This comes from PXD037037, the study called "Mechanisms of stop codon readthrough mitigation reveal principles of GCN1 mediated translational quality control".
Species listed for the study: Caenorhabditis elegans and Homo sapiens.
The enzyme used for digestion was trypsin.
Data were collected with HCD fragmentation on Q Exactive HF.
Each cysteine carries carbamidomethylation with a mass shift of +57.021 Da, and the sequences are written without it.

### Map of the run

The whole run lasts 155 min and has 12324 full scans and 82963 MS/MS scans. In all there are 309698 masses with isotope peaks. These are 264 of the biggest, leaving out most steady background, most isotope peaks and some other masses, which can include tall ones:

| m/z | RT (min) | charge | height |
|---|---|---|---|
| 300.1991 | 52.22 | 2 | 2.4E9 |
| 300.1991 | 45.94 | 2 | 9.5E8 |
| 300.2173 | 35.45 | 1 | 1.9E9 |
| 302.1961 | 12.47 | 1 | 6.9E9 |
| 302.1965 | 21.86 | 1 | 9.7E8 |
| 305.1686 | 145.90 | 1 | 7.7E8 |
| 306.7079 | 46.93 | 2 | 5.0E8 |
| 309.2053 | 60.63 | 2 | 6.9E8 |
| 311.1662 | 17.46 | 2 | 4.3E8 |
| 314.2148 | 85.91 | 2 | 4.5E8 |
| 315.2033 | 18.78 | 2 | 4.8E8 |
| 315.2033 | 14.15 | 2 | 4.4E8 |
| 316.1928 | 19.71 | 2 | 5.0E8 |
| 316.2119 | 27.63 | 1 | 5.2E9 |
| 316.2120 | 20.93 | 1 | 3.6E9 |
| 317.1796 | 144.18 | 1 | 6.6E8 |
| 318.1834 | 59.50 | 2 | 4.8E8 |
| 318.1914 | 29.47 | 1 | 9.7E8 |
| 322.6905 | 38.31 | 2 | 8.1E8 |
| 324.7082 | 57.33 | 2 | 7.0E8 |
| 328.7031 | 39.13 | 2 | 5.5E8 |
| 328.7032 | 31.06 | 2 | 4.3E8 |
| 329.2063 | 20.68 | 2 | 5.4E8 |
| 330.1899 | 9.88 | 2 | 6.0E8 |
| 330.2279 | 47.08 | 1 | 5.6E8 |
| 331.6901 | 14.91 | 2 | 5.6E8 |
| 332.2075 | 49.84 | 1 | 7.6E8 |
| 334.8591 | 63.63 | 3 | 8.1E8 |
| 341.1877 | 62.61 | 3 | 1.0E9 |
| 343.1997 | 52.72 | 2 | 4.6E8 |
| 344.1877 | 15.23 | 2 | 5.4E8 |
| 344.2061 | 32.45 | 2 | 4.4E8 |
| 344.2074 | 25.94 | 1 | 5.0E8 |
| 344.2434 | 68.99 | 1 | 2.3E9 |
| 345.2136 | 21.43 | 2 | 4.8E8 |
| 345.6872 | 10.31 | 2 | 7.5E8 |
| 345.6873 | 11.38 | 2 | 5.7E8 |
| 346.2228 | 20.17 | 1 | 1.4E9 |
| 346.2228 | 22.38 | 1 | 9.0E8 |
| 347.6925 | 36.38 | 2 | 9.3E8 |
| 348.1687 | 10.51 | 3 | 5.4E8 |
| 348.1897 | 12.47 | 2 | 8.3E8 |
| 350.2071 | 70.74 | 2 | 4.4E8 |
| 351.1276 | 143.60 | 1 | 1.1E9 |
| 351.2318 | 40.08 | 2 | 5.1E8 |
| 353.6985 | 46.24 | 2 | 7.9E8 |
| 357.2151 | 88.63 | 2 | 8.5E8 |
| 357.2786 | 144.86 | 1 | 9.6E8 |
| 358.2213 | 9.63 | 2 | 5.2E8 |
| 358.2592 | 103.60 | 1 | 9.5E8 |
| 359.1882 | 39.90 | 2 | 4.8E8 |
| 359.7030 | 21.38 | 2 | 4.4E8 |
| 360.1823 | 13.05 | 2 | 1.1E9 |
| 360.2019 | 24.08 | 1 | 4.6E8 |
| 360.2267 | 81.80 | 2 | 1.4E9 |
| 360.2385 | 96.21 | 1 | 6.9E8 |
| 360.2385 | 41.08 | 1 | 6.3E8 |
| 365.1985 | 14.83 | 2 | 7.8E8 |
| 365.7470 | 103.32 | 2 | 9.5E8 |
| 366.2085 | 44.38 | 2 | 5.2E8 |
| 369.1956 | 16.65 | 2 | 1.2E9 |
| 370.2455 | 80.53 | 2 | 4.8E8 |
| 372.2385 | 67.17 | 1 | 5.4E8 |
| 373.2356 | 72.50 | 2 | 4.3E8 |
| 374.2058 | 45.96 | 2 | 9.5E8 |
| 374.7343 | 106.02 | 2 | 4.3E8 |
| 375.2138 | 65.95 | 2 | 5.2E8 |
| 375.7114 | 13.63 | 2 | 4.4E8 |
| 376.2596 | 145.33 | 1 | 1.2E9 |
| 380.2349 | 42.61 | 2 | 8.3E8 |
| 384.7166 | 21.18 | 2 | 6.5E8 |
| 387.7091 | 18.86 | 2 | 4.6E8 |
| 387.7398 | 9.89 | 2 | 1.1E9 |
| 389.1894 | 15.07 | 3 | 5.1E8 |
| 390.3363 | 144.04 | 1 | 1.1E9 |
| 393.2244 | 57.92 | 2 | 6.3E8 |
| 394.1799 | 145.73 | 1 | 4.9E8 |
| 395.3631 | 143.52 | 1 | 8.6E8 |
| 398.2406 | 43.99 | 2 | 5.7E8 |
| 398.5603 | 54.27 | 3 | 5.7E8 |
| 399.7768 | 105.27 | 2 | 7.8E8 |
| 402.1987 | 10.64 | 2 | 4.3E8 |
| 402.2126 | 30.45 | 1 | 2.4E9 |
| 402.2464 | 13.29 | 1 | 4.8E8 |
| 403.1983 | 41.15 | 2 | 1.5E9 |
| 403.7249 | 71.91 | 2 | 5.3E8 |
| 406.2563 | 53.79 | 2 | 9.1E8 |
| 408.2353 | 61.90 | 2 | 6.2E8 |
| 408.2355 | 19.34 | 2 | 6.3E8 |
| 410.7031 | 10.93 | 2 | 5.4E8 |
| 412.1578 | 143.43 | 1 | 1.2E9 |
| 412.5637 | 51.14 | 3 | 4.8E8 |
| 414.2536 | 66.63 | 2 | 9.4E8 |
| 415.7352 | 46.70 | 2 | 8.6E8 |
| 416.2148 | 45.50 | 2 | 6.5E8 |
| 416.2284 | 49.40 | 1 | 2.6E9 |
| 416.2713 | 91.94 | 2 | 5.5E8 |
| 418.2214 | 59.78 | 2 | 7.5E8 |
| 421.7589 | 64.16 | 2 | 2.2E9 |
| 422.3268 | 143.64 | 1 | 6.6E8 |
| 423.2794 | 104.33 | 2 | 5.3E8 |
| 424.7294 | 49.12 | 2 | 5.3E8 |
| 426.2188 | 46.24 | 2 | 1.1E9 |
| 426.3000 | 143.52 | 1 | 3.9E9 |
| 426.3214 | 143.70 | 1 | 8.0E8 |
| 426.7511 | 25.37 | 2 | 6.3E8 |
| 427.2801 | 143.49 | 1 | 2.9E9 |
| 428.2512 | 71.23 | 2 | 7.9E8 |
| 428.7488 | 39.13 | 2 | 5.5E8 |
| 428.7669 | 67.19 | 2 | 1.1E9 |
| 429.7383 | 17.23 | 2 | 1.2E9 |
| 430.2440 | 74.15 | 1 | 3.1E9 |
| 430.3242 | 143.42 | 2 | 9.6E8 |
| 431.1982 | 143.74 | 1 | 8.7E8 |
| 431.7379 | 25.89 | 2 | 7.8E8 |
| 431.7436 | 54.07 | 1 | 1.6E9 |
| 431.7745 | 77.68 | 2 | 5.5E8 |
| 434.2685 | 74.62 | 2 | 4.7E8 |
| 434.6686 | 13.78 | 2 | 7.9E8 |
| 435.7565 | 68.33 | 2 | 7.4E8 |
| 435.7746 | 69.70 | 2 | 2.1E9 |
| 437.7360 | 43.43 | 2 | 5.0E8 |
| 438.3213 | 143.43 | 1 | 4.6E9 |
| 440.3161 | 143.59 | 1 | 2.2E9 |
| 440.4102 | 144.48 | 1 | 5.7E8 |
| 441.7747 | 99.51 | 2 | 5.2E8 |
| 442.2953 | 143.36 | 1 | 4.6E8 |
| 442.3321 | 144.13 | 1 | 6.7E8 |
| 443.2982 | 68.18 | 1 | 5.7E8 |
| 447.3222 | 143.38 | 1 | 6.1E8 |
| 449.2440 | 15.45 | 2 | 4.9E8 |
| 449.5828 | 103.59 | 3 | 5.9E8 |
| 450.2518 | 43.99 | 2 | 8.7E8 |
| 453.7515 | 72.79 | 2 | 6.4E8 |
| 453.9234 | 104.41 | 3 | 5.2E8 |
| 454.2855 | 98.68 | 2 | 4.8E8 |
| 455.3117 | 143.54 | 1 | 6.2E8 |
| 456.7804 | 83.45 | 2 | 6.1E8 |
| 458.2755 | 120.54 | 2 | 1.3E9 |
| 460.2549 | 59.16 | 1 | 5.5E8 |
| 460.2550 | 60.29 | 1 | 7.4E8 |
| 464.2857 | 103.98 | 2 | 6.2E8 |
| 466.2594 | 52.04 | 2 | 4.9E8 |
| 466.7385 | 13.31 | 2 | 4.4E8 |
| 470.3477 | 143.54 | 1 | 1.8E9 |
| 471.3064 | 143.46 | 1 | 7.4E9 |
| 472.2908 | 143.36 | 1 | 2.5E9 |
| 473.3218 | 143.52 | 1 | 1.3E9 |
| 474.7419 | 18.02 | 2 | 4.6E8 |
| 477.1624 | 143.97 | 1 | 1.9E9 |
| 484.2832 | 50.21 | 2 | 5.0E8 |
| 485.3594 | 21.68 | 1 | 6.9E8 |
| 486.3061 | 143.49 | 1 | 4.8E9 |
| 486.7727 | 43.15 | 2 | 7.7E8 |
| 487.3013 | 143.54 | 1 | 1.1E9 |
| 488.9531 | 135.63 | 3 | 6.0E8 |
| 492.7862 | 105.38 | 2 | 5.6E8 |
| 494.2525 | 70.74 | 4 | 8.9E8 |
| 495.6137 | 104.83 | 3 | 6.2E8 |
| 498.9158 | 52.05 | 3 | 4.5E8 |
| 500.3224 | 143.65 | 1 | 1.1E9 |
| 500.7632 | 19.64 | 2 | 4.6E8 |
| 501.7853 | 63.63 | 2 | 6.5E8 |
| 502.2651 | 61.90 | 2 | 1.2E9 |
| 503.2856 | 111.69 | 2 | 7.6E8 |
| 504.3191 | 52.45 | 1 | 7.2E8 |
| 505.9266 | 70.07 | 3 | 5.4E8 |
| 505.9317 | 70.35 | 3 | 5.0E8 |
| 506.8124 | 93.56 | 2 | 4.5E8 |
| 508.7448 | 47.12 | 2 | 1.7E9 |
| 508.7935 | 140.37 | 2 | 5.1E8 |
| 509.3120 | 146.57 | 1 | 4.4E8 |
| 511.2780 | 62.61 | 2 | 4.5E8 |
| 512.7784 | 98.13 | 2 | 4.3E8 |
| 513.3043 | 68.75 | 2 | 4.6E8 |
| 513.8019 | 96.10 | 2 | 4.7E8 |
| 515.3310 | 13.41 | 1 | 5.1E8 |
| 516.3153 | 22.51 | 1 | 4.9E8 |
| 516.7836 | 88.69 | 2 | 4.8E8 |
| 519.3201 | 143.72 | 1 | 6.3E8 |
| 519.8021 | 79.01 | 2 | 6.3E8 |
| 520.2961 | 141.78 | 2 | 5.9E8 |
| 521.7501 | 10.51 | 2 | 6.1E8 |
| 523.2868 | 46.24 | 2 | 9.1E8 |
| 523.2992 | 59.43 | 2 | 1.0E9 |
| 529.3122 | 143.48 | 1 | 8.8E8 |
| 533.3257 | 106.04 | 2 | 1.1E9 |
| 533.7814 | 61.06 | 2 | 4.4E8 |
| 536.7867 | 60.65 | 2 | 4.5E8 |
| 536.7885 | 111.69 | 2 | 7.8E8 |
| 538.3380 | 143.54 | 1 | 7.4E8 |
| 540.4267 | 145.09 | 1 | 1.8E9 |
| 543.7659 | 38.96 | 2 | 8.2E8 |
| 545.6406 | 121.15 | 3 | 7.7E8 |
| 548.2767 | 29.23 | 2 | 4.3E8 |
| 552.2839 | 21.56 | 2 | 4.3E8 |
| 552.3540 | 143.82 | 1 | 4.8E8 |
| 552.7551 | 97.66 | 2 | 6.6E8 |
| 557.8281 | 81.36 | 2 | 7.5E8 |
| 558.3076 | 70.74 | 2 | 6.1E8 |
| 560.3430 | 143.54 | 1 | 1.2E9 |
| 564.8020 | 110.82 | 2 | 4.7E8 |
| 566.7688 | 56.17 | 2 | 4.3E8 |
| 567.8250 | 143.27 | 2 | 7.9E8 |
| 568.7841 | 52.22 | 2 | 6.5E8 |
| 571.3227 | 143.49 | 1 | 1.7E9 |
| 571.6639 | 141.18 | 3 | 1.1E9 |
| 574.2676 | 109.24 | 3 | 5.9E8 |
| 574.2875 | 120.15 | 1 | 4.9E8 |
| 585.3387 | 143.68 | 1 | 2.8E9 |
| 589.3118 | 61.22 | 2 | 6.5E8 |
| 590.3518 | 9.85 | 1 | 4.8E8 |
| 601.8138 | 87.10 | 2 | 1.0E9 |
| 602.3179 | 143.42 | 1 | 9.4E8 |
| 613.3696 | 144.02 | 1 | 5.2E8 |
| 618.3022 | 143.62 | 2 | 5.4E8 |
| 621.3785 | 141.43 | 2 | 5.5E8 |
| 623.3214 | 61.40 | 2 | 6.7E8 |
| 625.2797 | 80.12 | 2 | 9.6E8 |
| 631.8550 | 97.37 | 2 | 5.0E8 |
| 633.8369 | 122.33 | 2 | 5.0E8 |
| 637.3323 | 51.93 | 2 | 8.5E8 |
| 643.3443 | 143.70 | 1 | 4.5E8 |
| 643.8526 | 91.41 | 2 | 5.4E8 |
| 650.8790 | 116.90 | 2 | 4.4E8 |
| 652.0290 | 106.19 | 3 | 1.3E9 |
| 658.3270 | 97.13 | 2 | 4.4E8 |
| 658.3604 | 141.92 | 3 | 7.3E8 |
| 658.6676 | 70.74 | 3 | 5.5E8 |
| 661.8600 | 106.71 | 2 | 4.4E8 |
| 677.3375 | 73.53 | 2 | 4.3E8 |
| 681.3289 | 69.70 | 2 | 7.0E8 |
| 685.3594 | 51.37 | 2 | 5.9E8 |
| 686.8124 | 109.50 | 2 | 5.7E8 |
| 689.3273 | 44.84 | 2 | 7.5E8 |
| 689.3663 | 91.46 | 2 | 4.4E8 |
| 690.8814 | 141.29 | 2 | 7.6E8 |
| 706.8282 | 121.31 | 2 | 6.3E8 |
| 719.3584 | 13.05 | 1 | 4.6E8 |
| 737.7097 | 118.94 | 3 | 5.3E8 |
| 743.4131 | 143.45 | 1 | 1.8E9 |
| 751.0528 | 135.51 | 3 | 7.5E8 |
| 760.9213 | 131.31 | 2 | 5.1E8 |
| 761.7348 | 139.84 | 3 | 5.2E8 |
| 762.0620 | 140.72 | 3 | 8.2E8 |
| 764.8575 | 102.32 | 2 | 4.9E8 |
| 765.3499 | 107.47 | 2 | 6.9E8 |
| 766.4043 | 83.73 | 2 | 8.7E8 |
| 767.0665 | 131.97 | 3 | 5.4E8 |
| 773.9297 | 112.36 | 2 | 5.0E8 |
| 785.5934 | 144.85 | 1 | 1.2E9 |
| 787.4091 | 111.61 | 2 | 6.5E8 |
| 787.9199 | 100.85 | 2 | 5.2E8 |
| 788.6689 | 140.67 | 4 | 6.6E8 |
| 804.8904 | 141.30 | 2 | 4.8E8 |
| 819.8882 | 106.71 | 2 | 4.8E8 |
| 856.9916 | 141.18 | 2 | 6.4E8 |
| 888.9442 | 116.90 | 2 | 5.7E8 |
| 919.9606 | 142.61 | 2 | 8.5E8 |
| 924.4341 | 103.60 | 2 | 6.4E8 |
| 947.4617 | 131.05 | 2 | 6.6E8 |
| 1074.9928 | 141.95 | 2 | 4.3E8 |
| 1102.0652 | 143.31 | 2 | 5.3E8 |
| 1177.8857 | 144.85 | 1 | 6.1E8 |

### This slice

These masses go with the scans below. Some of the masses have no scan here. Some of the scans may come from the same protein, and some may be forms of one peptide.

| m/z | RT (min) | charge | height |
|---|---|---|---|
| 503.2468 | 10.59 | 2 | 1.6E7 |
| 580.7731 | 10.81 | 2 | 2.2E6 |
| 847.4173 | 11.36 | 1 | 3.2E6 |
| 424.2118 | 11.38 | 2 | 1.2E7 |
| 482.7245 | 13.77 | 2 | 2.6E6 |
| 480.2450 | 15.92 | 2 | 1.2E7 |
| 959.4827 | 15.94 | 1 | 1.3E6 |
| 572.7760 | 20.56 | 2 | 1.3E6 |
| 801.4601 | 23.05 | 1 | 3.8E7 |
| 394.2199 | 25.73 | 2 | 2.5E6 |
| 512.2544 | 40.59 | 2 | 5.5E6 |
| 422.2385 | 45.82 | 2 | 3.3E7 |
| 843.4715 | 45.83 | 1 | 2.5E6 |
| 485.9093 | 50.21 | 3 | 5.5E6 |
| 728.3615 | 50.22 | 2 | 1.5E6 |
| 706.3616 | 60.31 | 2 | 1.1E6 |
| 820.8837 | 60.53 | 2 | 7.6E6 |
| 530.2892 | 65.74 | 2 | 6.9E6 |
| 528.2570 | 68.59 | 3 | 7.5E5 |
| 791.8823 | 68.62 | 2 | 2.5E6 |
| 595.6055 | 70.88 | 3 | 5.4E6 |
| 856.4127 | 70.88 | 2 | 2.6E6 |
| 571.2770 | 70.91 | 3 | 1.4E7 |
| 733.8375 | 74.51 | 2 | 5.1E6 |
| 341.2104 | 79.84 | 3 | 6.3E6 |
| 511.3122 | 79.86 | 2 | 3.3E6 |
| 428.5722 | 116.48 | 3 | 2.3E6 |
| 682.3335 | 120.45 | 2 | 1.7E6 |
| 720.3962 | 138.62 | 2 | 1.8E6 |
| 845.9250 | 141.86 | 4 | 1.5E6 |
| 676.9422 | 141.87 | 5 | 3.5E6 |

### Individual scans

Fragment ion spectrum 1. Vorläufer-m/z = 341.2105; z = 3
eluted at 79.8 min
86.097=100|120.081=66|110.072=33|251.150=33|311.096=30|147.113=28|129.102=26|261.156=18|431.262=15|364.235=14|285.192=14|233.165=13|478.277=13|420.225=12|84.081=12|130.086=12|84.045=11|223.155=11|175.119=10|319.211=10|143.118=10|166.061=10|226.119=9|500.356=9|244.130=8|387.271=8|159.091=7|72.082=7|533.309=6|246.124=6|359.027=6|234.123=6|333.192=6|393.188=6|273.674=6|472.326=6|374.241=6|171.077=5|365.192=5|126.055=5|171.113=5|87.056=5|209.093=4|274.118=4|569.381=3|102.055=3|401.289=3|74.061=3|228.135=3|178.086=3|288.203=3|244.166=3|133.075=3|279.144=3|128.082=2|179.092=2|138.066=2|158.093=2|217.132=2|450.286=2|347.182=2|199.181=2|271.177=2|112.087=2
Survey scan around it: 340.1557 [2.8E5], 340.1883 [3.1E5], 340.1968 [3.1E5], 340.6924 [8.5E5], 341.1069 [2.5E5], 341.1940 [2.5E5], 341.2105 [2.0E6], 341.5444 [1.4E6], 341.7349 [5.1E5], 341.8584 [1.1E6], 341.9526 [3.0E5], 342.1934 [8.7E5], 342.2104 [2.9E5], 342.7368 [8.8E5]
Candidates, best first:
* IHLNIGLNK (very high, 99%)
Ion assignments: [(86.097, "Imm-L/I"), (110.072, "Imm-H"), (251.150, "b2"), (147.113, "y1"), (129.102, "y1-H2O"), (261.156, "y2"), (431.262, "y4"), (364.235, "b3"), (478.277, "b4"), (84.081, "Imm-K-NH3"), (130.086, "y1-NH3"), (223.155, "a2"), (143.118, "int IG-CO"), (244.130, "y2-NH3"), (374.241, "y3"), (365.192, "int HLN"), (171.113, "int IG"), (87.056, "Imm-N"), (74.061, "y1^2+"), (228.135, "int LN"), (450.286, "a4")]

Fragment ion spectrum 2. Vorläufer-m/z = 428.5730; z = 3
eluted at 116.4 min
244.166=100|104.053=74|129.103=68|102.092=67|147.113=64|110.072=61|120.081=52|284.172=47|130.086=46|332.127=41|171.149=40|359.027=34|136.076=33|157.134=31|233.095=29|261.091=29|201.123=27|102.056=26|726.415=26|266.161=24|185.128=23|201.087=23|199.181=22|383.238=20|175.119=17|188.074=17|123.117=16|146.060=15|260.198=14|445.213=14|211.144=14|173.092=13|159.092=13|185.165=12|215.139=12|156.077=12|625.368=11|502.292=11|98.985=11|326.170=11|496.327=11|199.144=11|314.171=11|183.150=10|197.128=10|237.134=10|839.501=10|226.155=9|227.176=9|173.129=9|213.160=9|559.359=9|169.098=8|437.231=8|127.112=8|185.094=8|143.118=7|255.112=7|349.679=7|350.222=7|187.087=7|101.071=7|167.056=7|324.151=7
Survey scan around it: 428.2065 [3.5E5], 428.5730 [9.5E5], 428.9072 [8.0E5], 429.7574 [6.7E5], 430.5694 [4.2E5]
Candidates, best first:
* MEALITELVHK (very high, 99%)
Ion assignments: [(104.053, "Imm-M"), (129.103, "y1-H2O"), (147.113, "y1"), (110.072, "Imm-H"), (284.172, "y2"), (130.086, "y1-NH3"), (332.127, "b3"), (233.095, "a2"), (261.091, "b2"), (102.056, "Imm-E"), (726.415, "y6"), (266.161, "y2-H2O"), (383.238, "y3"), (445.213, "b4"), (625.368, "y5"), (496.327, "y4"), (314.171, "int EAL"), (839.501, "y7"), (350.222, "int LVH")]

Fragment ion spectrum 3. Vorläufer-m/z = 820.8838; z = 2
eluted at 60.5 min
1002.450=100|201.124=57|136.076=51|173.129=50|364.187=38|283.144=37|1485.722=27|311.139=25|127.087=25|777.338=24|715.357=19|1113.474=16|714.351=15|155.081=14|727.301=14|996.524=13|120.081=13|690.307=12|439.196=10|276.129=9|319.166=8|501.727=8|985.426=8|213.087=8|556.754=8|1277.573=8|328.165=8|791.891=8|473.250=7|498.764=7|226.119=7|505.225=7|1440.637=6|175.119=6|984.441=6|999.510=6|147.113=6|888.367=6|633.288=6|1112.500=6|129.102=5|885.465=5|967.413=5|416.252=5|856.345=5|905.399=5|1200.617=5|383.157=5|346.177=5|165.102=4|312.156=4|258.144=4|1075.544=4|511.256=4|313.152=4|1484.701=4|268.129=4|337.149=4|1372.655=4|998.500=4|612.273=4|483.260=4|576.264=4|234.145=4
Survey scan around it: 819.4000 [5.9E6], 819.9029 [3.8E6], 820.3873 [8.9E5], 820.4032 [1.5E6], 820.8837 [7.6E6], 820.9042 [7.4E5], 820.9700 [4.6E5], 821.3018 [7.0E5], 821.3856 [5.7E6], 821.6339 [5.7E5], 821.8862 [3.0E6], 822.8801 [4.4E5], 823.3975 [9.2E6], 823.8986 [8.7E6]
Candidates, best first:
* TVYFQPQSGGANDEK (very high, 99%)
Ion assignments: [(1002.450, "y10"), (201.124, "b2"), (136.076, "Imm-Y"), (173.129, "a2"), (364.187, "b3"), (283.144, "int YF-CO"), (311.139, "int YF"), (777.338, "y8"), (1113.474, "y11-NH3"), (120.081, "Imm-F"), (690.307, "y7"), (439.196, "int YFQ"), (501.727, "y10^2+"), (985.426, "y10-NH3"), (556.754, "y11-H2O^2+"), (1277.573, "y12"), (226.119, "int QP"), (505.225, "y4"), (1440.637, "y13"), (984.441, "y10-H2O"), (147.113, "y1"), (888.367, "y9-NH3"), (633.288, "y6"), (1112.500, "y11-H2O"), (129.102, "y1-H2O"), (905.399, "y9"), (346.177, "b3-H2O"), (258.144, "y2-H2O"), (511.256, "b4"), (313.152, "int PQS"), (483.260, "a4"), (576.264, "y5")]

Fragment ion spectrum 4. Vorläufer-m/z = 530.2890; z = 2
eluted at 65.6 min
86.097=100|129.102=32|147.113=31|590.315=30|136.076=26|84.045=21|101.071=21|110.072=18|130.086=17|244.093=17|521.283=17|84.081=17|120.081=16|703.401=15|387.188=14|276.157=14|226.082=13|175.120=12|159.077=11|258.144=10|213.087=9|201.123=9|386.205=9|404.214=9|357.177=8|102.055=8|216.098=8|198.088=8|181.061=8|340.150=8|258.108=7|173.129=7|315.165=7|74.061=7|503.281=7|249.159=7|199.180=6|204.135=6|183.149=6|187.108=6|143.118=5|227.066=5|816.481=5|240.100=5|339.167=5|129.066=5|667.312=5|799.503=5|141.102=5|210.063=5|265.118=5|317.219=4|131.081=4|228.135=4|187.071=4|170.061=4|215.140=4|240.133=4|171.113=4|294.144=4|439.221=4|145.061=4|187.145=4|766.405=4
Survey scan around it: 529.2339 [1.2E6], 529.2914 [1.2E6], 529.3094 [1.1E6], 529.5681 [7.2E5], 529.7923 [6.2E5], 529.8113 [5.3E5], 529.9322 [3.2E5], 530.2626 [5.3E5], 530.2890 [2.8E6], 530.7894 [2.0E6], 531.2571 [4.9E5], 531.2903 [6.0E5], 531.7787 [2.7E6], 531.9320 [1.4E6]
Candidates, best first:
* QDLLSVQEK (very high, 99%)
Ion assignments: [(86.097, "Imm-L/I"), (129.102, "y1-H2O"), (147.113, "y1"), (590.315, "y5"), (84.045, "Imm-E-H2O"), (101.071, "a1"), (130.086, "y1-NH3"), (244.093, "b2"), (521.283, "precursor-H2O^2+"), (84.081, "Imm-K-NH3"), (703.401, "y6"), (387.188, "y3-NH3"), (276.157, "y2"), (226.082, "b2-H2O"), (258.144, "y2-H2O"), (201.123, "int LS"), (386.205, "y3-H2O"), (404.214, "y3"), (357.177, "b3"), (102.055, "Imm-E"), (216.098, "a2"), (340.150, "b3-NH3"), (258.108, "int QE"), (173.129, "int LS-CO"), (315.165, "int SVQ"), (503.281, "y4"), (187.108, "int SV"), (227.066, "b2-NH3"), (816.481, "y7"), (240.100, "int QE-H2O"), (339.167, "b3-H2O"), (228.135, "int VQ"), (766.405, "b7-H2O")]

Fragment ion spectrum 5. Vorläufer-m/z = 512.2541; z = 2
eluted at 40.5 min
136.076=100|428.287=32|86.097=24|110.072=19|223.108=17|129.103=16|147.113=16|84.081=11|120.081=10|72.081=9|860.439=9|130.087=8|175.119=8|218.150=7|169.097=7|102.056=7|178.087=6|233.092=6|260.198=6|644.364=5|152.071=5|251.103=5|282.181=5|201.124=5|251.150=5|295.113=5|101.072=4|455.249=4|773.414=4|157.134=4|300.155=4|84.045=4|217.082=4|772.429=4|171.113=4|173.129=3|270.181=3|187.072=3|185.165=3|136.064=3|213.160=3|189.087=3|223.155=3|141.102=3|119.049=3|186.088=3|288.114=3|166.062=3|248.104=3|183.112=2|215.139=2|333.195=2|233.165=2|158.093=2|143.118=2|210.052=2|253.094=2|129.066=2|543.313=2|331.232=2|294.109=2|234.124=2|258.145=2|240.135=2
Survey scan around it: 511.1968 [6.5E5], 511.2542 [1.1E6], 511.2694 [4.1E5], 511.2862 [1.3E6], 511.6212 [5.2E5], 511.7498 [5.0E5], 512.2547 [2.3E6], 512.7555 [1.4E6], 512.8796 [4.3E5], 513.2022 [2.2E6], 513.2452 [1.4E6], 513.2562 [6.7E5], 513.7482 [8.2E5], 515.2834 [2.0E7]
Candidates, best first:
* YSETDPALK (very high, 99%)
Ion assignments: [(136.076, "Imm-Y"), (428.287, "y4"), (86.097, "Imm-L/I"), (223.108, "a2"), (129.103, "y1-H2O"), (147.113, "y1"), (84.081, "Imm-K-NH3"), (860.439, "y8"), (130.087, "y1-NH3"), (169.097, "int PA"), (102.056, "Imm-E"), (233.092, "b2-H2O"), (260.198, "y2"), (644.364, "y6"), (251.103, "b2"), (282.181, "int PAL"), (773.414, "y7"), (84.045, "Imm-E-H2O"), (217.082, "int SE"), (189.087, "int SE-CO"), (141.102, "int PA-CO"), (543.313, "y5"), (331.232, "y3")]

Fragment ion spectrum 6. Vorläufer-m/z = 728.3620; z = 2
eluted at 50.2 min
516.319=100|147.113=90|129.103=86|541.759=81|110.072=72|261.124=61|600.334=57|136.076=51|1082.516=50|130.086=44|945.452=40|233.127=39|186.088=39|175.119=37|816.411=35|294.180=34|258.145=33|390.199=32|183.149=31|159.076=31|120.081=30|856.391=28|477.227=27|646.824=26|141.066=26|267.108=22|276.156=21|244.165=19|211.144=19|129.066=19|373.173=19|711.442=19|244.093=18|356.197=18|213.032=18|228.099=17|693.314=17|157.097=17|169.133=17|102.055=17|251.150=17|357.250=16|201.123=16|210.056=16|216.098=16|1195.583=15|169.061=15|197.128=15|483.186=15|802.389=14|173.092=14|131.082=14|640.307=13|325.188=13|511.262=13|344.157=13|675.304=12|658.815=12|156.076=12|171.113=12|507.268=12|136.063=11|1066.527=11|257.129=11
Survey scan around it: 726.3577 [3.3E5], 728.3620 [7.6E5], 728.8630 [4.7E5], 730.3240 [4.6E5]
Candidates, best first:
* YPIHESEPLNEK (very high, 99%)
Ion assignments: [(147.113, "y1"), (129.103, "y1-H2O"), (541.759, "y9^2+"), (110.072, "Imm-H"), (261.124, "b2"), (600.334, "y5"), (136.076, "Imm-Y"), (1082.516, "y9"), (130.086, "y1-NH3"), (945.452, "y8"), (233.127, "a2"), (816.411, "y7"), (258.145, "y2-H2O"), (390.199, "y3"), (183.149, "int PI-CO"), (856.391, "b7"), (477.227, "b8^2+"), (646.824, "y11^2+"), (267.108, "int HE"), (276.156, "y2"), (211.144, "int PI"), (373.173, "y3-NH3"), (244.093, "int NE"), (356.197, "b3-H2O"), (102.055, "Imm-E"), (251.150, "int IH"), (216.098, "int NE-CO"), (1195.583, "y10"), (483.186, "int HESE"), (640.307, "b5"), (325.188, "int PLN"), (511.262, "b4"), (1066.527, "b9")]

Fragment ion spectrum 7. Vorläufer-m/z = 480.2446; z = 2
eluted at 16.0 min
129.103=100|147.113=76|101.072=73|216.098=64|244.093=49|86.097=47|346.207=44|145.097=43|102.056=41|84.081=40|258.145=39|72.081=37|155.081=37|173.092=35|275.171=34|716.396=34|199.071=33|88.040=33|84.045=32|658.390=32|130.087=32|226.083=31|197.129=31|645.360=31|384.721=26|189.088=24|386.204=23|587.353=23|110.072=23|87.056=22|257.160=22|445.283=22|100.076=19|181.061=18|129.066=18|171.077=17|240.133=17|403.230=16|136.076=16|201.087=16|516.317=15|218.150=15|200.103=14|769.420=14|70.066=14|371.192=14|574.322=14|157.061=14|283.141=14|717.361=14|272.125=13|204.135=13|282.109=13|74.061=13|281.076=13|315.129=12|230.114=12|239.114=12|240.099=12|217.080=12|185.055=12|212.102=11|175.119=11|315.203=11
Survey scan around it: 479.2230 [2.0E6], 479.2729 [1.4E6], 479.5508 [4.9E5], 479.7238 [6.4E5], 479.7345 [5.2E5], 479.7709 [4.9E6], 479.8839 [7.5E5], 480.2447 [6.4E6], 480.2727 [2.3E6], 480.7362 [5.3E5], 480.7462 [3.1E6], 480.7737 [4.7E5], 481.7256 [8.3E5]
Candidates, best first:
* NEAAEVAQK (very high, 99%)
Ion assignments: [(129.103, "y1-H2O"), (147.113, "y1"), (101.072, "Imm-Q"), (216.098, "a2"), (244.093, "b2"), (346.207, "y3"), (102.056, "Imm-E"), (84.081, "Imm-K-NH3"), (258.145, "y2-NH3"), (72.081, "Imm-V"), (275.171, "y2"), (716.396, "y7"), (84.045, "Imm-E-H2O"), (130.087, "y1-NH3"), (226.083, "b2-H2O"), (645.360, "y6"), (87.056, "a1"), (257.160, "y2-H2O"), (445.283, "y4"), (371.192, "int AAEV"), (574.322, "y5"), (272.125, "int EAA"), (315.129, "b3")]

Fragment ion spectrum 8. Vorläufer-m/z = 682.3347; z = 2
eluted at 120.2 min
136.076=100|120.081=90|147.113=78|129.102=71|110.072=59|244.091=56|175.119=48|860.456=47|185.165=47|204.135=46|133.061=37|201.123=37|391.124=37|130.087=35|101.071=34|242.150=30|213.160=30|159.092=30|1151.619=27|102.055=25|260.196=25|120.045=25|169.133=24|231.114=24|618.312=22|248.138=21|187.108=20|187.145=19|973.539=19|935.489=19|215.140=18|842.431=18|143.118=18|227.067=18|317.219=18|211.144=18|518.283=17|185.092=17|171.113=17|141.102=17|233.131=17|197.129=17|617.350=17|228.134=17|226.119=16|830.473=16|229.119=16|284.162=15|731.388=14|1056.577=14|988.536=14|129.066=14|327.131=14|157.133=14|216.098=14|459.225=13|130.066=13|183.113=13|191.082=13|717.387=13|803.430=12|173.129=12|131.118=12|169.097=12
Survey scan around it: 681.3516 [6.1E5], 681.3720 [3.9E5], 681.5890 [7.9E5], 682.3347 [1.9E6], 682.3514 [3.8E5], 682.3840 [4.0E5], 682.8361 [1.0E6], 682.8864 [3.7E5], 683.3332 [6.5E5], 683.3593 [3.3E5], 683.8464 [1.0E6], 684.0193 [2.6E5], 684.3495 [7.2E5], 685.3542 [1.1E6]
Candidates, best first:
* DQM(+15.99)IGWVEELK (very high, 99%)
Ion assignments: [(147.113, "y1"), (129.102, "y1-H2O"), (244.091, "b2"), (860.456, "y7"), (391.124, "b3"), (130.087, "y1-NH3"), (101.071, "Imm-Q"), (159.092, "Imm-W"), (102.055, "Imm-E"), (260.196, "y2"), (973.539, "y8"), (842.431, "y7-H2O"), (227.067, "b2-NH3"), (518.283, "y4"), (617.350, "y5"), (1056.577, "y9-CH4SO"), (327.131, "b3-CH4SO"), (216.098, "a2"), (803.430, "y6")]

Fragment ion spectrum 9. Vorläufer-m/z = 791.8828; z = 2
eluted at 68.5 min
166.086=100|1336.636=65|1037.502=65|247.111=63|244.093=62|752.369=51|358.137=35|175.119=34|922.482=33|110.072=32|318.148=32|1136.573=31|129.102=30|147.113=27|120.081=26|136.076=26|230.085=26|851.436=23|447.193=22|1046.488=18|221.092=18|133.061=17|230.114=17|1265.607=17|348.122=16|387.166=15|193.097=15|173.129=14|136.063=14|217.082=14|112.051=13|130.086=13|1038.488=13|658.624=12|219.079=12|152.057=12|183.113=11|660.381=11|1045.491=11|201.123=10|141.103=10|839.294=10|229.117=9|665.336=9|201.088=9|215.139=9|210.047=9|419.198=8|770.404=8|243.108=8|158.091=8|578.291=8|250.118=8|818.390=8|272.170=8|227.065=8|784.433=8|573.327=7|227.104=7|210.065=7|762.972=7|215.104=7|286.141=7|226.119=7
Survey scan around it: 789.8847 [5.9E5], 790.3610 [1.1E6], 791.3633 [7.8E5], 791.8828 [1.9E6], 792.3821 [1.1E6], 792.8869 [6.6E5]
Candidates, best first:
* VM(+15.99)AEVDAVSAQYQR (very high, 99%)
Ion assignments: [(1037.502, "y9"), (247.111, "b2"), (752.369, "y6"), (175.119, "y1"), (922.482, "y8"), (318.148, "b3"), (1136.573, "y10"), (136.076, "Imm-Y"), (851.436, "y7"), (447.193, "b4"), (1265.607, "y11"), (348.122, "int M(+15.99)AE"), (183.113, "b2-CH4SO"), (665.336, "y5"), (419.198, "a4"), (158.091, "y1-NH3"), (286.141, "int VDA")]

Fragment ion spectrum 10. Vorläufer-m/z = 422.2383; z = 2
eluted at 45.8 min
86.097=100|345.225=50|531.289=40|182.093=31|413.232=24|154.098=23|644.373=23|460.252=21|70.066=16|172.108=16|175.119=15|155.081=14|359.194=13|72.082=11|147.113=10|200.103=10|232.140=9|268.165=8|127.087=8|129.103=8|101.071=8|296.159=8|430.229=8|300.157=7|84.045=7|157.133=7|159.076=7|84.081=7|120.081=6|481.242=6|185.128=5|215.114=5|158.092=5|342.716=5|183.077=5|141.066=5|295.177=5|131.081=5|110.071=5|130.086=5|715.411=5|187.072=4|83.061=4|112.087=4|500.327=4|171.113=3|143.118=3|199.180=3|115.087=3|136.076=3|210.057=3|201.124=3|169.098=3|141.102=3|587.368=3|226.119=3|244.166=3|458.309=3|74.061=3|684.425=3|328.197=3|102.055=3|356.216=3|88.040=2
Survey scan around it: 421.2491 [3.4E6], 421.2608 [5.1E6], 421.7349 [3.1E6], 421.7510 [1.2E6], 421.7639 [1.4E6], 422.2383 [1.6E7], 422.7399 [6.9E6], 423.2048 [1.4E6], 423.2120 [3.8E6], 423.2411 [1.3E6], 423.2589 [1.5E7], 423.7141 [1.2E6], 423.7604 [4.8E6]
Candidates, best first:
* QAIADIGR (very high, 99%)
Ion assignments: [(86.097, "Imm-L/I"), (345.225, "y3"), (531.289, "y5"), (182.093, "b2-H2O"), (413.232, "precursor-H2O^2+"), (644.373, "y6"), (460.252, "y4"), (172.108, "a2"), (175.119, "y1"), (200.103, "b2"), (232.140, "y2"), (101.071, "a1"), (296.159, "b3-NH3"), (300.157, "int IAD"), (84.045, "Imm-Q-NH3"), (157.133, "int AI-CO"), (159.076, "int AD-CO"), (481.242, "b5-H2O"), (185.128, "int AI"), (215.114, "y2-NH3"), (158.092, "y1-NH3"), (183.077, "b2-NH3"), (295.177, "b3-H2O"), (715.411, "y7"), (187.072, "int AD"), (112.087, "Imm-R-NH3"), (171.113, "int IG"), (143.118, "int IG-CO"), (328.197, "y3-NH3"), (88.040, "Imm-D")]

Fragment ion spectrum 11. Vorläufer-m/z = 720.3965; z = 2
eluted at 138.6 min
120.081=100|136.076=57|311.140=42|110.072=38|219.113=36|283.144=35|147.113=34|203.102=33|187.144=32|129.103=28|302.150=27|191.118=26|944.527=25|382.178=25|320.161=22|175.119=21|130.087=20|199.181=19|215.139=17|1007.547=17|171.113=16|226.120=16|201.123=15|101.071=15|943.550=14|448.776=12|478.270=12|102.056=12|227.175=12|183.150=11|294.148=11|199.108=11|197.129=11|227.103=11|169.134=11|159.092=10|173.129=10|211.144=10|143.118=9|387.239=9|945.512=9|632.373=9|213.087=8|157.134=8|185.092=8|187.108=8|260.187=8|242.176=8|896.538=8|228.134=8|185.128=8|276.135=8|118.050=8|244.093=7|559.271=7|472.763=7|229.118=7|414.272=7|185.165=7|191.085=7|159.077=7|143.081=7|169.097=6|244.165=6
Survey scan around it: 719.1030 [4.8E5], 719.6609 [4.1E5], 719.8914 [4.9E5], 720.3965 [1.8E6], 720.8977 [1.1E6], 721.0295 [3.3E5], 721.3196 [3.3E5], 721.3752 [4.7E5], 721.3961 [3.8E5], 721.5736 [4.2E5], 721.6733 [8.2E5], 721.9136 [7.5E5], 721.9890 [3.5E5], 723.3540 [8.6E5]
Candidates, best first:
* FATITTDVLALM(+15.99)K (very high, 99%)
Ion assignments: [(120.081, "Imm-F"), (219.113, "b2"), (147.113, "y1"), (129.103, "y1-H2O"), (302.150, "b3-H2O"), (191.118, "a2"), (320.161, "b3"), (130.087, "y1-NH3"), (1007.547, "y9"), (943.550, "y9-CH4SO"), (478.270, "y4"), (294.148, "y2"), (276.135, "y2-H2O"), (414.272, "y4-CH4SO")]

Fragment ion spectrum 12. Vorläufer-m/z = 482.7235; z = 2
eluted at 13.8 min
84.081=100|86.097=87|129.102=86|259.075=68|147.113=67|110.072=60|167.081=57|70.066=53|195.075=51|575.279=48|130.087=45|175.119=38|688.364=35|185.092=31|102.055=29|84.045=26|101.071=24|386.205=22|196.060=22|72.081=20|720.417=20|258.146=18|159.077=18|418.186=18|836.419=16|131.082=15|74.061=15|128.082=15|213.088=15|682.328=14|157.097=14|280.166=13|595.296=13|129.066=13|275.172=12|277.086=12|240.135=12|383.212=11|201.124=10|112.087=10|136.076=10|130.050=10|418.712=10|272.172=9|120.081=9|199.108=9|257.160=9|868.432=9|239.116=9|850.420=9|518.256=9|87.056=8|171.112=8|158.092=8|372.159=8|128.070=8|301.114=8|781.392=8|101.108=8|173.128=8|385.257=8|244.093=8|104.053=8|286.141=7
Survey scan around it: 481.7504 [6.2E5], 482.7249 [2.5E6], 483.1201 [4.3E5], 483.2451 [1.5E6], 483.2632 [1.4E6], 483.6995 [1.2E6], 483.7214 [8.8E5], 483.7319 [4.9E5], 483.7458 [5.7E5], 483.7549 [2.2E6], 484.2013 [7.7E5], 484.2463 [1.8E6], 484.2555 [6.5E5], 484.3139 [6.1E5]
Candidates, best first:
* EM(+15.99)LGDQQK (very high, 99%)
Ion assignments: [(84.081, "Imm-K-NH3"), (86.097, "Imm-L/I"), (129.102, "y1-H2O"), (259.075, "b2-H2O"), (147.113, "y1"), (575.279, "y5"), (130.087, "y1-NH3"), (688.364, "y6"), (102.055, "a1"), (84.045, "Imm-E-H2O"), (101.071, "Imm-Q"), (386.205, "y3-NH3"), (258.146, "y2-NH3"), (213.088, "b2-CH4SO"), (275.172, "y2"), (277.086, "b2"), (257.160, "y2-H2O"), (518.256, "y4"), (372.159, "b3-H2O"), (301.114, "int GDQ"), (101.108, "Imm-K"), (104.053, "Imm-M"), (286.141, "int LGD")]

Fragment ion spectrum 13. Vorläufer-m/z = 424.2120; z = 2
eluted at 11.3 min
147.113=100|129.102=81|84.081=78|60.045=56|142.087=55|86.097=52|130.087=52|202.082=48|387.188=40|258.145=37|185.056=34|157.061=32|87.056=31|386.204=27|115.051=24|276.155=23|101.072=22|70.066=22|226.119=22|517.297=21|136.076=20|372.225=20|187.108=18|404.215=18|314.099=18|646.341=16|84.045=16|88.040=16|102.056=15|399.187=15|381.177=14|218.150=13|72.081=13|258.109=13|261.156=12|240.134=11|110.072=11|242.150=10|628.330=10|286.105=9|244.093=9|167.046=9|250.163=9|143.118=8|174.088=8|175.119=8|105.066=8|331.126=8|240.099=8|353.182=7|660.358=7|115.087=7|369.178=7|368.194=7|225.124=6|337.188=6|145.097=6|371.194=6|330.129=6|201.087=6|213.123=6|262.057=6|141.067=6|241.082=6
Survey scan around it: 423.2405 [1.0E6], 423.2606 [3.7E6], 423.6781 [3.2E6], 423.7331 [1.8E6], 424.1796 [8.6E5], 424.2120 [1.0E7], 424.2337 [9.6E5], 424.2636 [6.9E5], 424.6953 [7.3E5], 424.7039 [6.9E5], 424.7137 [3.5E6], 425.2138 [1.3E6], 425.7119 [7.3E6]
Candidates, best first:
* SNELQEK (very high, 99%)
Ion assignments: [(147.113, "y1"), (129.102, "y1-H2O"), (84.081, "Imm-K-NH3"), (60.045, "a1"), (86.097, "Imm-L/I"), (130.087, "y1-NH3"), (202.082, "b2"), (387.188, "y3-NH3"), (258.145, "y2-H2O"), (185.056, "b2-NH3"), (87.056, "Imm-N"), (386.204, "y3-H2O"), (276.155, "y2"), (101.072, "Imm-Q"), (517.297, "y4"), (404.215, "y3"), (314.099, "b3-NH3"), (646.341, "y5"), (84.045, "Imm-E-H2O"), (102.056, "Imm-E"), (258.109, "int QE"), (242.150, "int LQ"), (628.330, "y5-H2O"), (244.093, "int NE"), (174.088, "a2"), (331.126, "b3"), (240.099, "int QE-H2O"), (353.182, "int ELQ-H2O"), (371.194, "int ELQ")]

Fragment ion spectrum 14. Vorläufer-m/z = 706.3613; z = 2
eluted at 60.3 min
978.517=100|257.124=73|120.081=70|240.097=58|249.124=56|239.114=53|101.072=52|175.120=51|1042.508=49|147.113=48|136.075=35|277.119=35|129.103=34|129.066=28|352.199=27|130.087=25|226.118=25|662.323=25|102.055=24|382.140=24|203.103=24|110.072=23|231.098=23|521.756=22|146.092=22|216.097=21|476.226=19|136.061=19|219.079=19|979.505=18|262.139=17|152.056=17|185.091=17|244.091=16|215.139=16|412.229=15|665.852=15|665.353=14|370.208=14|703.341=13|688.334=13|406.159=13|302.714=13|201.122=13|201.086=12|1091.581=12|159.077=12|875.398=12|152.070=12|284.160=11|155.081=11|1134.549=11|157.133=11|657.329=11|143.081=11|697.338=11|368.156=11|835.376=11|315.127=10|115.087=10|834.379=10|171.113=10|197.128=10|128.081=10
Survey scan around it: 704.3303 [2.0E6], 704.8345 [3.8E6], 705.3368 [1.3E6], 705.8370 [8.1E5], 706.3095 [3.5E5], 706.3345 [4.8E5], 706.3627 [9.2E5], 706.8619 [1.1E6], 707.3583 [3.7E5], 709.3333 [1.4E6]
Candidates, best first:
* QQIPQNLNPGM(+15.99)R (low, 55%)
Ion assignments: [(257.124, "b2"), (240.097, "b2-NH3"), (239.114, "b2-H2O"), (101.072, "a1"), (175.120, "y1"), (1042.508, "y9"), (352.199, "b3-H2O"), (521.756, "y9^2+"), (476.226, "y4"), (412.229, "y4-CH4SO"), (370.208, "b3")]

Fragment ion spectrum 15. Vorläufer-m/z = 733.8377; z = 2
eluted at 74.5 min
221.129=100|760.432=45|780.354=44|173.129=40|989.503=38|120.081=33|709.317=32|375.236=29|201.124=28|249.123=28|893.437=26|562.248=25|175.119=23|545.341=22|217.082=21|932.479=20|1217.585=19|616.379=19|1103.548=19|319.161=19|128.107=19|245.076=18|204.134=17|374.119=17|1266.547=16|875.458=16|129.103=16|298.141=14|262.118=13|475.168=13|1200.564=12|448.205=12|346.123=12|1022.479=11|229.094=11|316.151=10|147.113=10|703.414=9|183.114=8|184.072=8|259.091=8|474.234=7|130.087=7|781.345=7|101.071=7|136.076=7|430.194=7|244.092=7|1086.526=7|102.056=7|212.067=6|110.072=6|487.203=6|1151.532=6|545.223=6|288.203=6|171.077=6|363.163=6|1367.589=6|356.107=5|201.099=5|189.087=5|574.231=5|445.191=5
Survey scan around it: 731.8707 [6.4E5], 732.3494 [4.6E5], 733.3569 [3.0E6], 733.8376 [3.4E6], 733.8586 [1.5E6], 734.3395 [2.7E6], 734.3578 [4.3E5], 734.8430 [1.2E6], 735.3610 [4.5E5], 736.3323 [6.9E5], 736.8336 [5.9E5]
Candidates, best first:
* VTDEELAFNEDGK (very high, 99%)
Ion assignments: [(780.354, "y7"), (173.129, "a2"), (120.081, "Imm-F"), (709.317, "y6"), (201.124, "b2"), (893.437, "y8"), (562.248, "y5"), (319.161, "y3"), (204.134, "y2"), (374.119, "int DEE"), (1266.547, "y11"), (129.103, "y1-H2O"), (298.141, "b3-H2O"), (475.168, "int TDEE"), (448.205, "y4"), (346.123, "int TDE"), (1022.479, "y9"), (316.151, "b3"), (147.113, "y1"), (183.114, "b2-H2O"), (130.087, "y1-NH3"), (430.194, "y4-H2O"), (102.056, "Imm-E"), (487.203, "int DEEL"), (1151.532, "y10"), (545.223, "y5-NH3"), (1367.589, "y12"), (356.107, "int DEE-H2O"), (574.231, "b5"), (445.191, "b4")]

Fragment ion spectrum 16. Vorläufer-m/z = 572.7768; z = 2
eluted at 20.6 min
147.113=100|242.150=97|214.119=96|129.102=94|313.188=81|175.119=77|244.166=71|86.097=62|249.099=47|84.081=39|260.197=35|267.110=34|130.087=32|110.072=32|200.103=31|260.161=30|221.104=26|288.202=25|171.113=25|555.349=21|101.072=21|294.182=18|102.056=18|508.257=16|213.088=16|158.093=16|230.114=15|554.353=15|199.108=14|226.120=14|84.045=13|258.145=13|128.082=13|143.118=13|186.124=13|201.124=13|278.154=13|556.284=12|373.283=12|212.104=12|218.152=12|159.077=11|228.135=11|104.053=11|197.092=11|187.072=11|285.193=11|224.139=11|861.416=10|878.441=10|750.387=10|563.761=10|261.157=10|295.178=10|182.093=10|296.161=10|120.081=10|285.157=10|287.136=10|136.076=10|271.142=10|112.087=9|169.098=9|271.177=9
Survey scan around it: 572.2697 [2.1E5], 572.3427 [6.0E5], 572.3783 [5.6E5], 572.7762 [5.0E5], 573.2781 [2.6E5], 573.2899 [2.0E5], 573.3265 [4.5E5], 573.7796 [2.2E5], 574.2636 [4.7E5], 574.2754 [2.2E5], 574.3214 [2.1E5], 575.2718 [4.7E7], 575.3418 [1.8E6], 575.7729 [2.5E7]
Candidates, best first:
* EHQNSLSAMK (very high, 99%)
Ion assignments: [(147.113, "y1"), (129.102, "y1-H2O"), (86.097, "Imm-L/I"), (249.099, "b2-H2O"), (84.081, "Imm-K-NH3"), (267.110, "b2"), (130.087, "y1-NH3"), (110.072, "Imm-H"), (101.072, "Imm-Q"), (102.056, "a1"), (508.257, "y9^2+"), (84.045, "Imm-E-H2O"), (278.154, "y2"), (104.053, "Imm-M"), (861.416, "y8-NH3"), (878.441, "y8"), (750.387, "y7")]

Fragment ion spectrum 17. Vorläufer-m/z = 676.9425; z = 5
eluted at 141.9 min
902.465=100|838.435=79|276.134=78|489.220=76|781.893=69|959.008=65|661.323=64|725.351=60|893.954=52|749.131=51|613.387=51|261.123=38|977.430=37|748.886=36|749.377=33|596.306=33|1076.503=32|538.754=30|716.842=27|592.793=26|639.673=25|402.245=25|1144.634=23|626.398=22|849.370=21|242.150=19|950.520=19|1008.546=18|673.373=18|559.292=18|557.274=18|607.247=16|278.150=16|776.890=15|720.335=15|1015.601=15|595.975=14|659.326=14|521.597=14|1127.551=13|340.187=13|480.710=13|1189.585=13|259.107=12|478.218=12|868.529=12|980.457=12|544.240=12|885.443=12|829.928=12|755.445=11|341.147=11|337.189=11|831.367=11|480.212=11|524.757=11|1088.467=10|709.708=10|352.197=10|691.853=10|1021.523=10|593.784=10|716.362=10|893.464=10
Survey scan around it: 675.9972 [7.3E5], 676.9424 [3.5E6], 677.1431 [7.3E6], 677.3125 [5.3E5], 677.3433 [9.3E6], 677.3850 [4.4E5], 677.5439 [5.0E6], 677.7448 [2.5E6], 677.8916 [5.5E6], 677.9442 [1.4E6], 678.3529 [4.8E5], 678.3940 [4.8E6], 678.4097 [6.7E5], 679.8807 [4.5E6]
Candidates, best first:
* (+42.01)-AFQPDQHELEQVIQLLQHAHSTDRDVQR (high, 90%)
Ion assignments: [(902.465, "y15^2+"), (838.435, "y14^2+"), (276.134, "int FQ"), (781.893, "y13^2+"), (959.008, "y16^2+"), (661.323, "y11^2+"), (725.351, "y12^2+"), (893.954, "y15-NH3^2+"), (261.123, "b2"), (716.842, "y12-NH3^2+"), (592.793, "y10^2+"), (639.673, "y16^3+"), (402.245, "y3"), (242.150, "int IQ"), (1008.546, "y17^2+"), (673.373, "y5"), (559.292, "y14^3+"), (557.274, "y9^2+"), (607.247, "int PDQHE"), (720.335, "int PDQHEL"), (521.597, "y13^3+"), (829.928, "y14-NH3^2+"), (341.147, "int QPD"), (337.189, "y5^2+"), (1021.523, "b17-H2O^2+"), (893.464, "y15-H2O^2+")]

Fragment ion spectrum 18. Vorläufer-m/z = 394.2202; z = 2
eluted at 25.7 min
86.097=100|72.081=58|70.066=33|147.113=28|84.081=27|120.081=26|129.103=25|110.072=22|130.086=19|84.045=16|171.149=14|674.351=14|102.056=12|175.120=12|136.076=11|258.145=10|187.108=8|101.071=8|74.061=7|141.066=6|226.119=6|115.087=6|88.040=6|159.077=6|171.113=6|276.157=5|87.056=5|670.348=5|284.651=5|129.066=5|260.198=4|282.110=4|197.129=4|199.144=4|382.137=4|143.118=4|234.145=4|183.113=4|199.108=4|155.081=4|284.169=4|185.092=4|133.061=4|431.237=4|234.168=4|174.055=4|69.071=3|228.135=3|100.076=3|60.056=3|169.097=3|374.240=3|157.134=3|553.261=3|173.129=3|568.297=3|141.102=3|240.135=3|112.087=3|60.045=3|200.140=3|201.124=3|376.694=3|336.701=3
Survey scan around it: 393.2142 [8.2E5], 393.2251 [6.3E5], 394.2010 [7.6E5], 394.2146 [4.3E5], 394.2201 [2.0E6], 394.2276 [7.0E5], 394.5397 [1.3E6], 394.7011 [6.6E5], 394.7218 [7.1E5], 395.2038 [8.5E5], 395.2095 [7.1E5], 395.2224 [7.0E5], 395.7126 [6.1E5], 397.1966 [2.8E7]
Candidates, best first:
* IGGADNLK (very high, 99%)
Ion assignments: [(86.097, "Imm-L/I"), (147.113, "y1"), (84.081, "Imm-K-NH3"), (129.103, "y1-H2O"), (130.086, "y1-NH3"), (674.351, "y7"), (88.040, "Imm-D"), (171.113, "b2"), (87.056, "Imm-N"), (260.198, "y2"), (143.118, "a2"), (228.135, "b3"), (374.240, "y3"), (200.140, "a3")]

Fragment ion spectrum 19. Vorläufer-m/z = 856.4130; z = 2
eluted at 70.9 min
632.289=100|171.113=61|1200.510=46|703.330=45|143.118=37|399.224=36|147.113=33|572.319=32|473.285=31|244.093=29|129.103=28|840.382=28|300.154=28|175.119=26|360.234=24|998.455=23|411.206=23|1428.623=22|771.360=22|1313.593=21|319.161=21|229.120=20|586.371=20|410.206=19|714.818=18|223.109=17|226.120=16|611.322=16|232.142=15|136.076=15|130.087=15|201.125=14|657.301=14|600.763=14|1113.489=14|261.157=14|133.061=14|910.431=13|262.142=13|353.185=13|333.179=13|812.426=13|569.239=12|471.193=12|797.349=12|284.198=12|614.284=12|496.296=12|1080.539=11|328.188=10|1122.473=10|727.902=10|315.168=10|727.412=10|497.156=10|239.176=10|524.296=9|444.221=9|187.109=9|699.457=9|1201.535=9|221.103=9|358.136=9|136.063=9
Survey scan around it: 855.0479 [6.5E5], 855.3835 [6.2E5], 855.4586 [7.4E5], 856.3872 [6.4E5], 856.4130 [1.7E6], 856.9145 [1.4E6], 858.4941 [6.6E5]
Candidates, best first:
* VALDLSDSAHAPSEGDK (very high, 99%)
Ion assignments: [(632.289, "y6"), (171.113, "b2"), (1200.510, "y12"), (703.330, "y7"), (143.118, "a2"), (399.224, "b4"), (147.113, "y1"), (129.103, "y1-H2O"), (840.382, "y8"), (300.154, "int ALD"), (998.455, "y10"), (1428.623, "y14"), (771.360, "y15^2+"), (1313.593, "y13"), (319.161, "y3"), (229.120, "int LD"), (714.818, "y14^2+"), (130.087, "y1-NH3"), (201.125, "int LS"), (657.301, "y13^2+"), (600.763, "y12^2+"), (1113.489, "y11"), (262.142, "y2"), (284.198, "b3"), (614.284, "y6-H2O"), (1080.539, "b11")]

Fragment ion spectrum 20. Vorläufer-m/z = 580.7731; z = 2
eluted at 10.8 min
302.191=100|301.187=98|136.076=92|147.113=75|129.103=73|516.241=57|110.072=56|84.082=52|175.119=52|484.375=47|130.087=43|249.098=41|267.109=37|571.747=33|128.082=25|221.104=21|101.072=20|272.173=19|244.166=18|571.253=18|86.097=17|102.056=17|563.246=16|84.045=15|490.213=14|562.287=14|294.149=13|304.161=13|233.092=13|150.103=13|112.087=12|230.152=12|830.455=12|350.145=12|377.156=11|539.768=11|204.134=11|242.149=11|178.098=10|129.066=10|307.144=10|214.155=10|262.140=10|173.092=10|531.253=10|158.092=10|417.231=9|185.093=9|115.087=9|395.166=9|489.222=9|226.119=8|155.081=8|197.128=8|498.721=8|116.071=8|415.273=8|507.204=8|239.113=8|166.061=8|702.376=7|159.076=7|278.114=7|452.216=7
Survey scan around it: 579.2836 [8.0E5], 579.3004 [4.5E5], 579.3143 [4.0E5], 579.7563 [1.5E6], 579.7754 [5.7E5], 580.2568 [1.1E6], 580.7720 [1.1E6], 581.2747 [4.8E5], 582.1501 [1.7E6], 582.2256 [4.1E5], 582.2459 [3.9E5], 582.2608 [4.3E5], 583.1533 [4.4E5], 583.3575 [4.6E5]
Against scan 16, this peptide measures about 15.99 Da heavier. Shared peaks include scan 16's b2 and y1. Moved by the same mass, divided by the ion's charge: that scan's y2 to 294.149, y9^2+ to 516.241.
Candidates, best first:
* EHQNSLSAM(+15.99)K (very high, 99%)
Ion assignments: [(301.187, "y3-CH4SO"), (147.113, "y1"), (129.103, "y1-H2O"), (516.241, "y9^2+"), (110.072, "Imm-H"), (84.082, "Imm-K-NH3"), (130.087, "y1-NH3"), (249.098, "b2-H2O"), (267.109, "b2"), (101.072, "Imm-Q"), (86.097, "Imm-L/I"), (102.056, "a1"), (84.045, "Imm-E-H2O"), (294.149, "y2"), (377.156, "b3-H2O"), (395.166, "b3"), (498.721, "b9-H2O^2+"), (239.113, "a2"), (702.376, "y7-CH4SO"), (452.216, "y4")]

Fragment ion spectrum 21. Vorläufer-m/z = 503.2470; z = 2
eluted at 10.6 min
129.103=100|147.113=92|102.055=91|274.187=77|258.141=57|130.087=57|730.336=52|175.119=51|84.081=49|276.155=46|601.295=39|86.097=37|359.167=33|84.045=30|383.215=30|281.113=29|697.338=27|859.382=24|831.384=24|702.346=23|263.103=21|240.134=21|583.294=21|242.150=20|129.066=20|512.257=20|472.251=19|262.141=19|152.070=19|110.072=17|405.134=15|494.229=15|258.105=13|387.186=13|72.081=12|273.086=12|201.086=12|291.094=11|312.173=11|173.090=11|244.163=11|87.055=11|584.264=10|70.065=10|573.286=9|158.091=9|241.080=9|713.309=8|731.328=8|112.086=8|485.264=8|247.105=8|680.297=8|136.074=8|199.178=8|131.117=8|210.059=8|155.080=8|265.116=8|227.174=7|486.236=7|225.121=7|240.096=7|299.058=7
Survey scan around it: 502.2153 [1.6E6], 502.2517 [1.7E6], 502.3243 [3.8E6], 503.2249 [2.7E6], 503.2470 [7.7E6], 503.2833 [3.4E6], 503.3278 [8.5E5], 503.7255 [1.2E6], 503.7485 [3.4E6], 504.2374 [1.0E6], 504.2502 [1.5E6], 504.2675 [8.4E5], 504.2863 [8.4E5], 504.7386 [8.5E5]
Candidates, best first:
* RSDLEEEK (very high, 98%)
Ion assignments: [(129.103, "y1-H2O"), (147.113, "y1"), (102.055, "Imm-E"), (258.141, "y2-H2O"), (130.087, "y1-NH3"), (730.336, "b6"), (84.081, "Imm-K-NH3"), (276.155, "y2"), (601.295, "b5"), (86.097, "Imm-L/I"), (359.167, "b3"), (84.045, "Imm-E-H2O"), (859.382, "b7"), (831.384, "a7"), (702.346, "a6"), (472.251, "b4"), (387.186, "y3-H2O"), (584.264, "b5-NH3"), (713.309, "b6-NH3"), (112.086, "Imm-R-NH3")]

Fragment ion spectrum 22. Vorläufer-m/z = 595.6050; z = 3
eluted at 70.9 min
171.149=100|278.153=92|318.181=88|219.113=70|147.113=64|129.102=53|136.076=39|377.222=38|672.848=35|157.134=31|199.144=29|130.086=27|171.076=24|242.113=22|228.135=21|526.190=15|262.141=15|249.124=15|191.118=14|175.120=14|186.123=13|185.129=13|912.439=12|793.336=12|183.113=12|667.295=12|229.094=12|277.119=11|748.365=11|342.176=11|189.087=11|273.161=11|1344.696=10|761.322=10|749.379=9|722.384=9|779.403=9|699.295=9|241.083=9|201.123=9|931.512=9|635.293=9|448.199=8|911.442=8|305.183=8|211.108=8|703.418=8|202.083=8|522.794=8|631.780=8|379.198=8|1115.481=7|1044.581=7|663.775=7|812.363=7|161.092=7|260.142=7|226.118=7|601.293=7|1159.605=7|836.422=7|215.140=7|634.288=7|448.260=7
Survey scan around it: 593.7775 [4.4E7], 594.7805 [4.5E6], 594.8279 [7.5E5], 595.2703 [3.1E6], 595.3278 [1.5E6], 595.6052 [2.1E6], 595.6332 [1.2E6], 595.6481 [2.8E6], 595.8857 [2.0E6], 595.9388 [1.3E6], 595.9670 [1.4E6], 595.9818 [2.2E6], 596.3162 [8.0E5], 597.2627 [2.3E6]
Candidates, best first:
* VVSTAFDDHFM(+15.99)QQDK at M+1 (high, 85%)
Ion assignments: [(171.149, "a2"), (147.113, "y1"), (129.102, "y1-H2O"), (199.144, "b2"), (130.086, "y1-NH3"), (262.141, "y2"), (793.336, "y13^2+"), (667.295, "y11-CH4SO^2+"), (748.365, "y6-CH4SO"), (699.295, "y11^2+"), (631.780, "y10-CH4SO^2+"), (1115.481, "y9-CH4SO"), (663.775, "y10^2+"), (812.363, "y6"), (601.293, "y5-CH4SO")]

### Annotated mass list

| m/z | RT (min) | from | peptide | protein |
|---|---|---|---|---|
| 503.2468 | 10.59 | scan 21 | RSDLEEEK | dhc-1 |
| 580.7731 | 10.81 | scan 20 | EHQNSLSAM(+15.99)K | dhc-1 |
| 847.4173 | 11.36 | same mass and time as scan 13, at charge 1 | SNELQEK | dhc-1 |
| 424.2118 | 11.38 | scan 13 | SNELQEK | dhc-1 |
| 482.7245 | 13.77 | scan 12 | EM(+15.99)LGDQQK | dhc-1 |
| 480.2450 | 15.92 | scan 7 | NEAAEVAQK | dhc-1 |
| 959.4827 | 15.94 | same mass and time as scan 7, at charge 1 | NEAAEVAQK | dhc-1 |
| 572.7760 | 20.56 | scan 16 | EHQNSLSAMK | dhc-1 |
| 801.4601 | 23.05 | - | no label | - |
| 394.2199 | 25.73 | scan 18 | IGGADNLK | dhc-1 |
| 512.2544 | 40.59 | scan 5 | YSETDPALK | imb-2 |
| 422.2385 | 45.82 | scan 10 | QAIADIGR | F54D1.6 |
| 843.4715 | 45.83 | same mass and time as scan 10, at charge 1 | QAIADIGR | F54D1.6 |
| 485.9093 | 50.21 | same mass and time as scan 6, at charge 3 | YPIHESEPLNEK | F54D1.6 |
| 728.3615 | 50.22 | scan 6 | YPIHESEPLNEK | F54D1.6 |
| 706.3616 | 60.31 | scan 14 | QQIPQNLNPGM(+15.99)R (uncertain) | F54D1.6, if the peptide is right |
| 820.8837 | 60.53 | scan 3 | TVYFQPQSGGANDEK | F54D1.6 |
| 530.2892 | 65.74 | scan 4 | QDLLSVQEK | dhc-1 |
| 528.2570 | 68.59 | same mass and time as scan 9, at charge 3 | VM(+15.99)AEVDAVSAQYQR | dhc-1 |
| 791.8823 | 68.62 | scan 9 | VM(+15.99)AEVDAVSAQYQR | dhc-1 |
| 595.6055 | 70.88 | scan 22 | VVSTAFDDHFM(+15.99)QQDK at M+1 | dhc-1 |
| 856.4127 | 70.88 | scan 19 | VALDLSDSAHAPSEGDK | dhc-1 |
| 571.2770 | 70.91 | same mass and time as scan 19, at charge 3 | VALDLSDSAHAPSEGDK | dhc-1 |
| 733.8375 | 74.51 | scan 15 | VTDEELAFNEDGK | dhc-1 |
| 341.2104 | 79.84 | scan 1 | IHLNIGLNK | dhc-1 |
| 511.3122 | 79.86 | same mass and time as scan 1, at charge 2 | IHLNIGLNK | dhc-1 |
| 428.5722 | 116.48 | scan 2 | MEALITELVHK | dhc-1 |
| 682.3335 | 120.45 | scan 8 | DQM(+15.99)IGWVEELK | dhc-1 |
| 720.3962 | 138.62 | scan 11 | FATITTDVLALM(+15.99)K | dhc-1 |
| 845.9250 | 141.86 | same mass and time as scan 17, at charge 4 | (+42.01)-AFQPDQHELEQVIQLLQHAHSTDRDVQR | imb-2 |
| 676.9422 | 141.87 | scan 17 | (+42.01)-AFQPDQHELEQVIQLLQHAHSTDRDVQR | imb-2 |

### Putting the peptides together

- Scans 1, 2, 4, 7, 8, 9, 11, 12, 13, 15, 16, 18, 19, 20, 21 and 22: 15 peptides of Dynein heavy chain, cytoplasmic (dhc-1, Q19020). These scans cover residues 1269-1285, 1466-1475, 1535-1547, 1767-1777, 3134-3150, 3169-3175, 3185-3192, 3406-3414, 3718-3726, 3733-3746, 3957-3971, 4251-4261, 4294-4306 and 4429-4436 of its 4568 residues.
- Scans 3, 6 and 10: 3 peptides of Uncharacterized protein F54D1.6 (F54D1.6, Q20762). These scans cover residues 425-439, 675-682 and 1377-1388 of its 1423 residues. Scan 14 may belong here too.
- Scans 5 and 17: 2 peptides of Importin N-terminal domain-containing protein (imb-2, A0A131MBF9). These scans cover residues 2-29 and 306-314 of its 889 residues.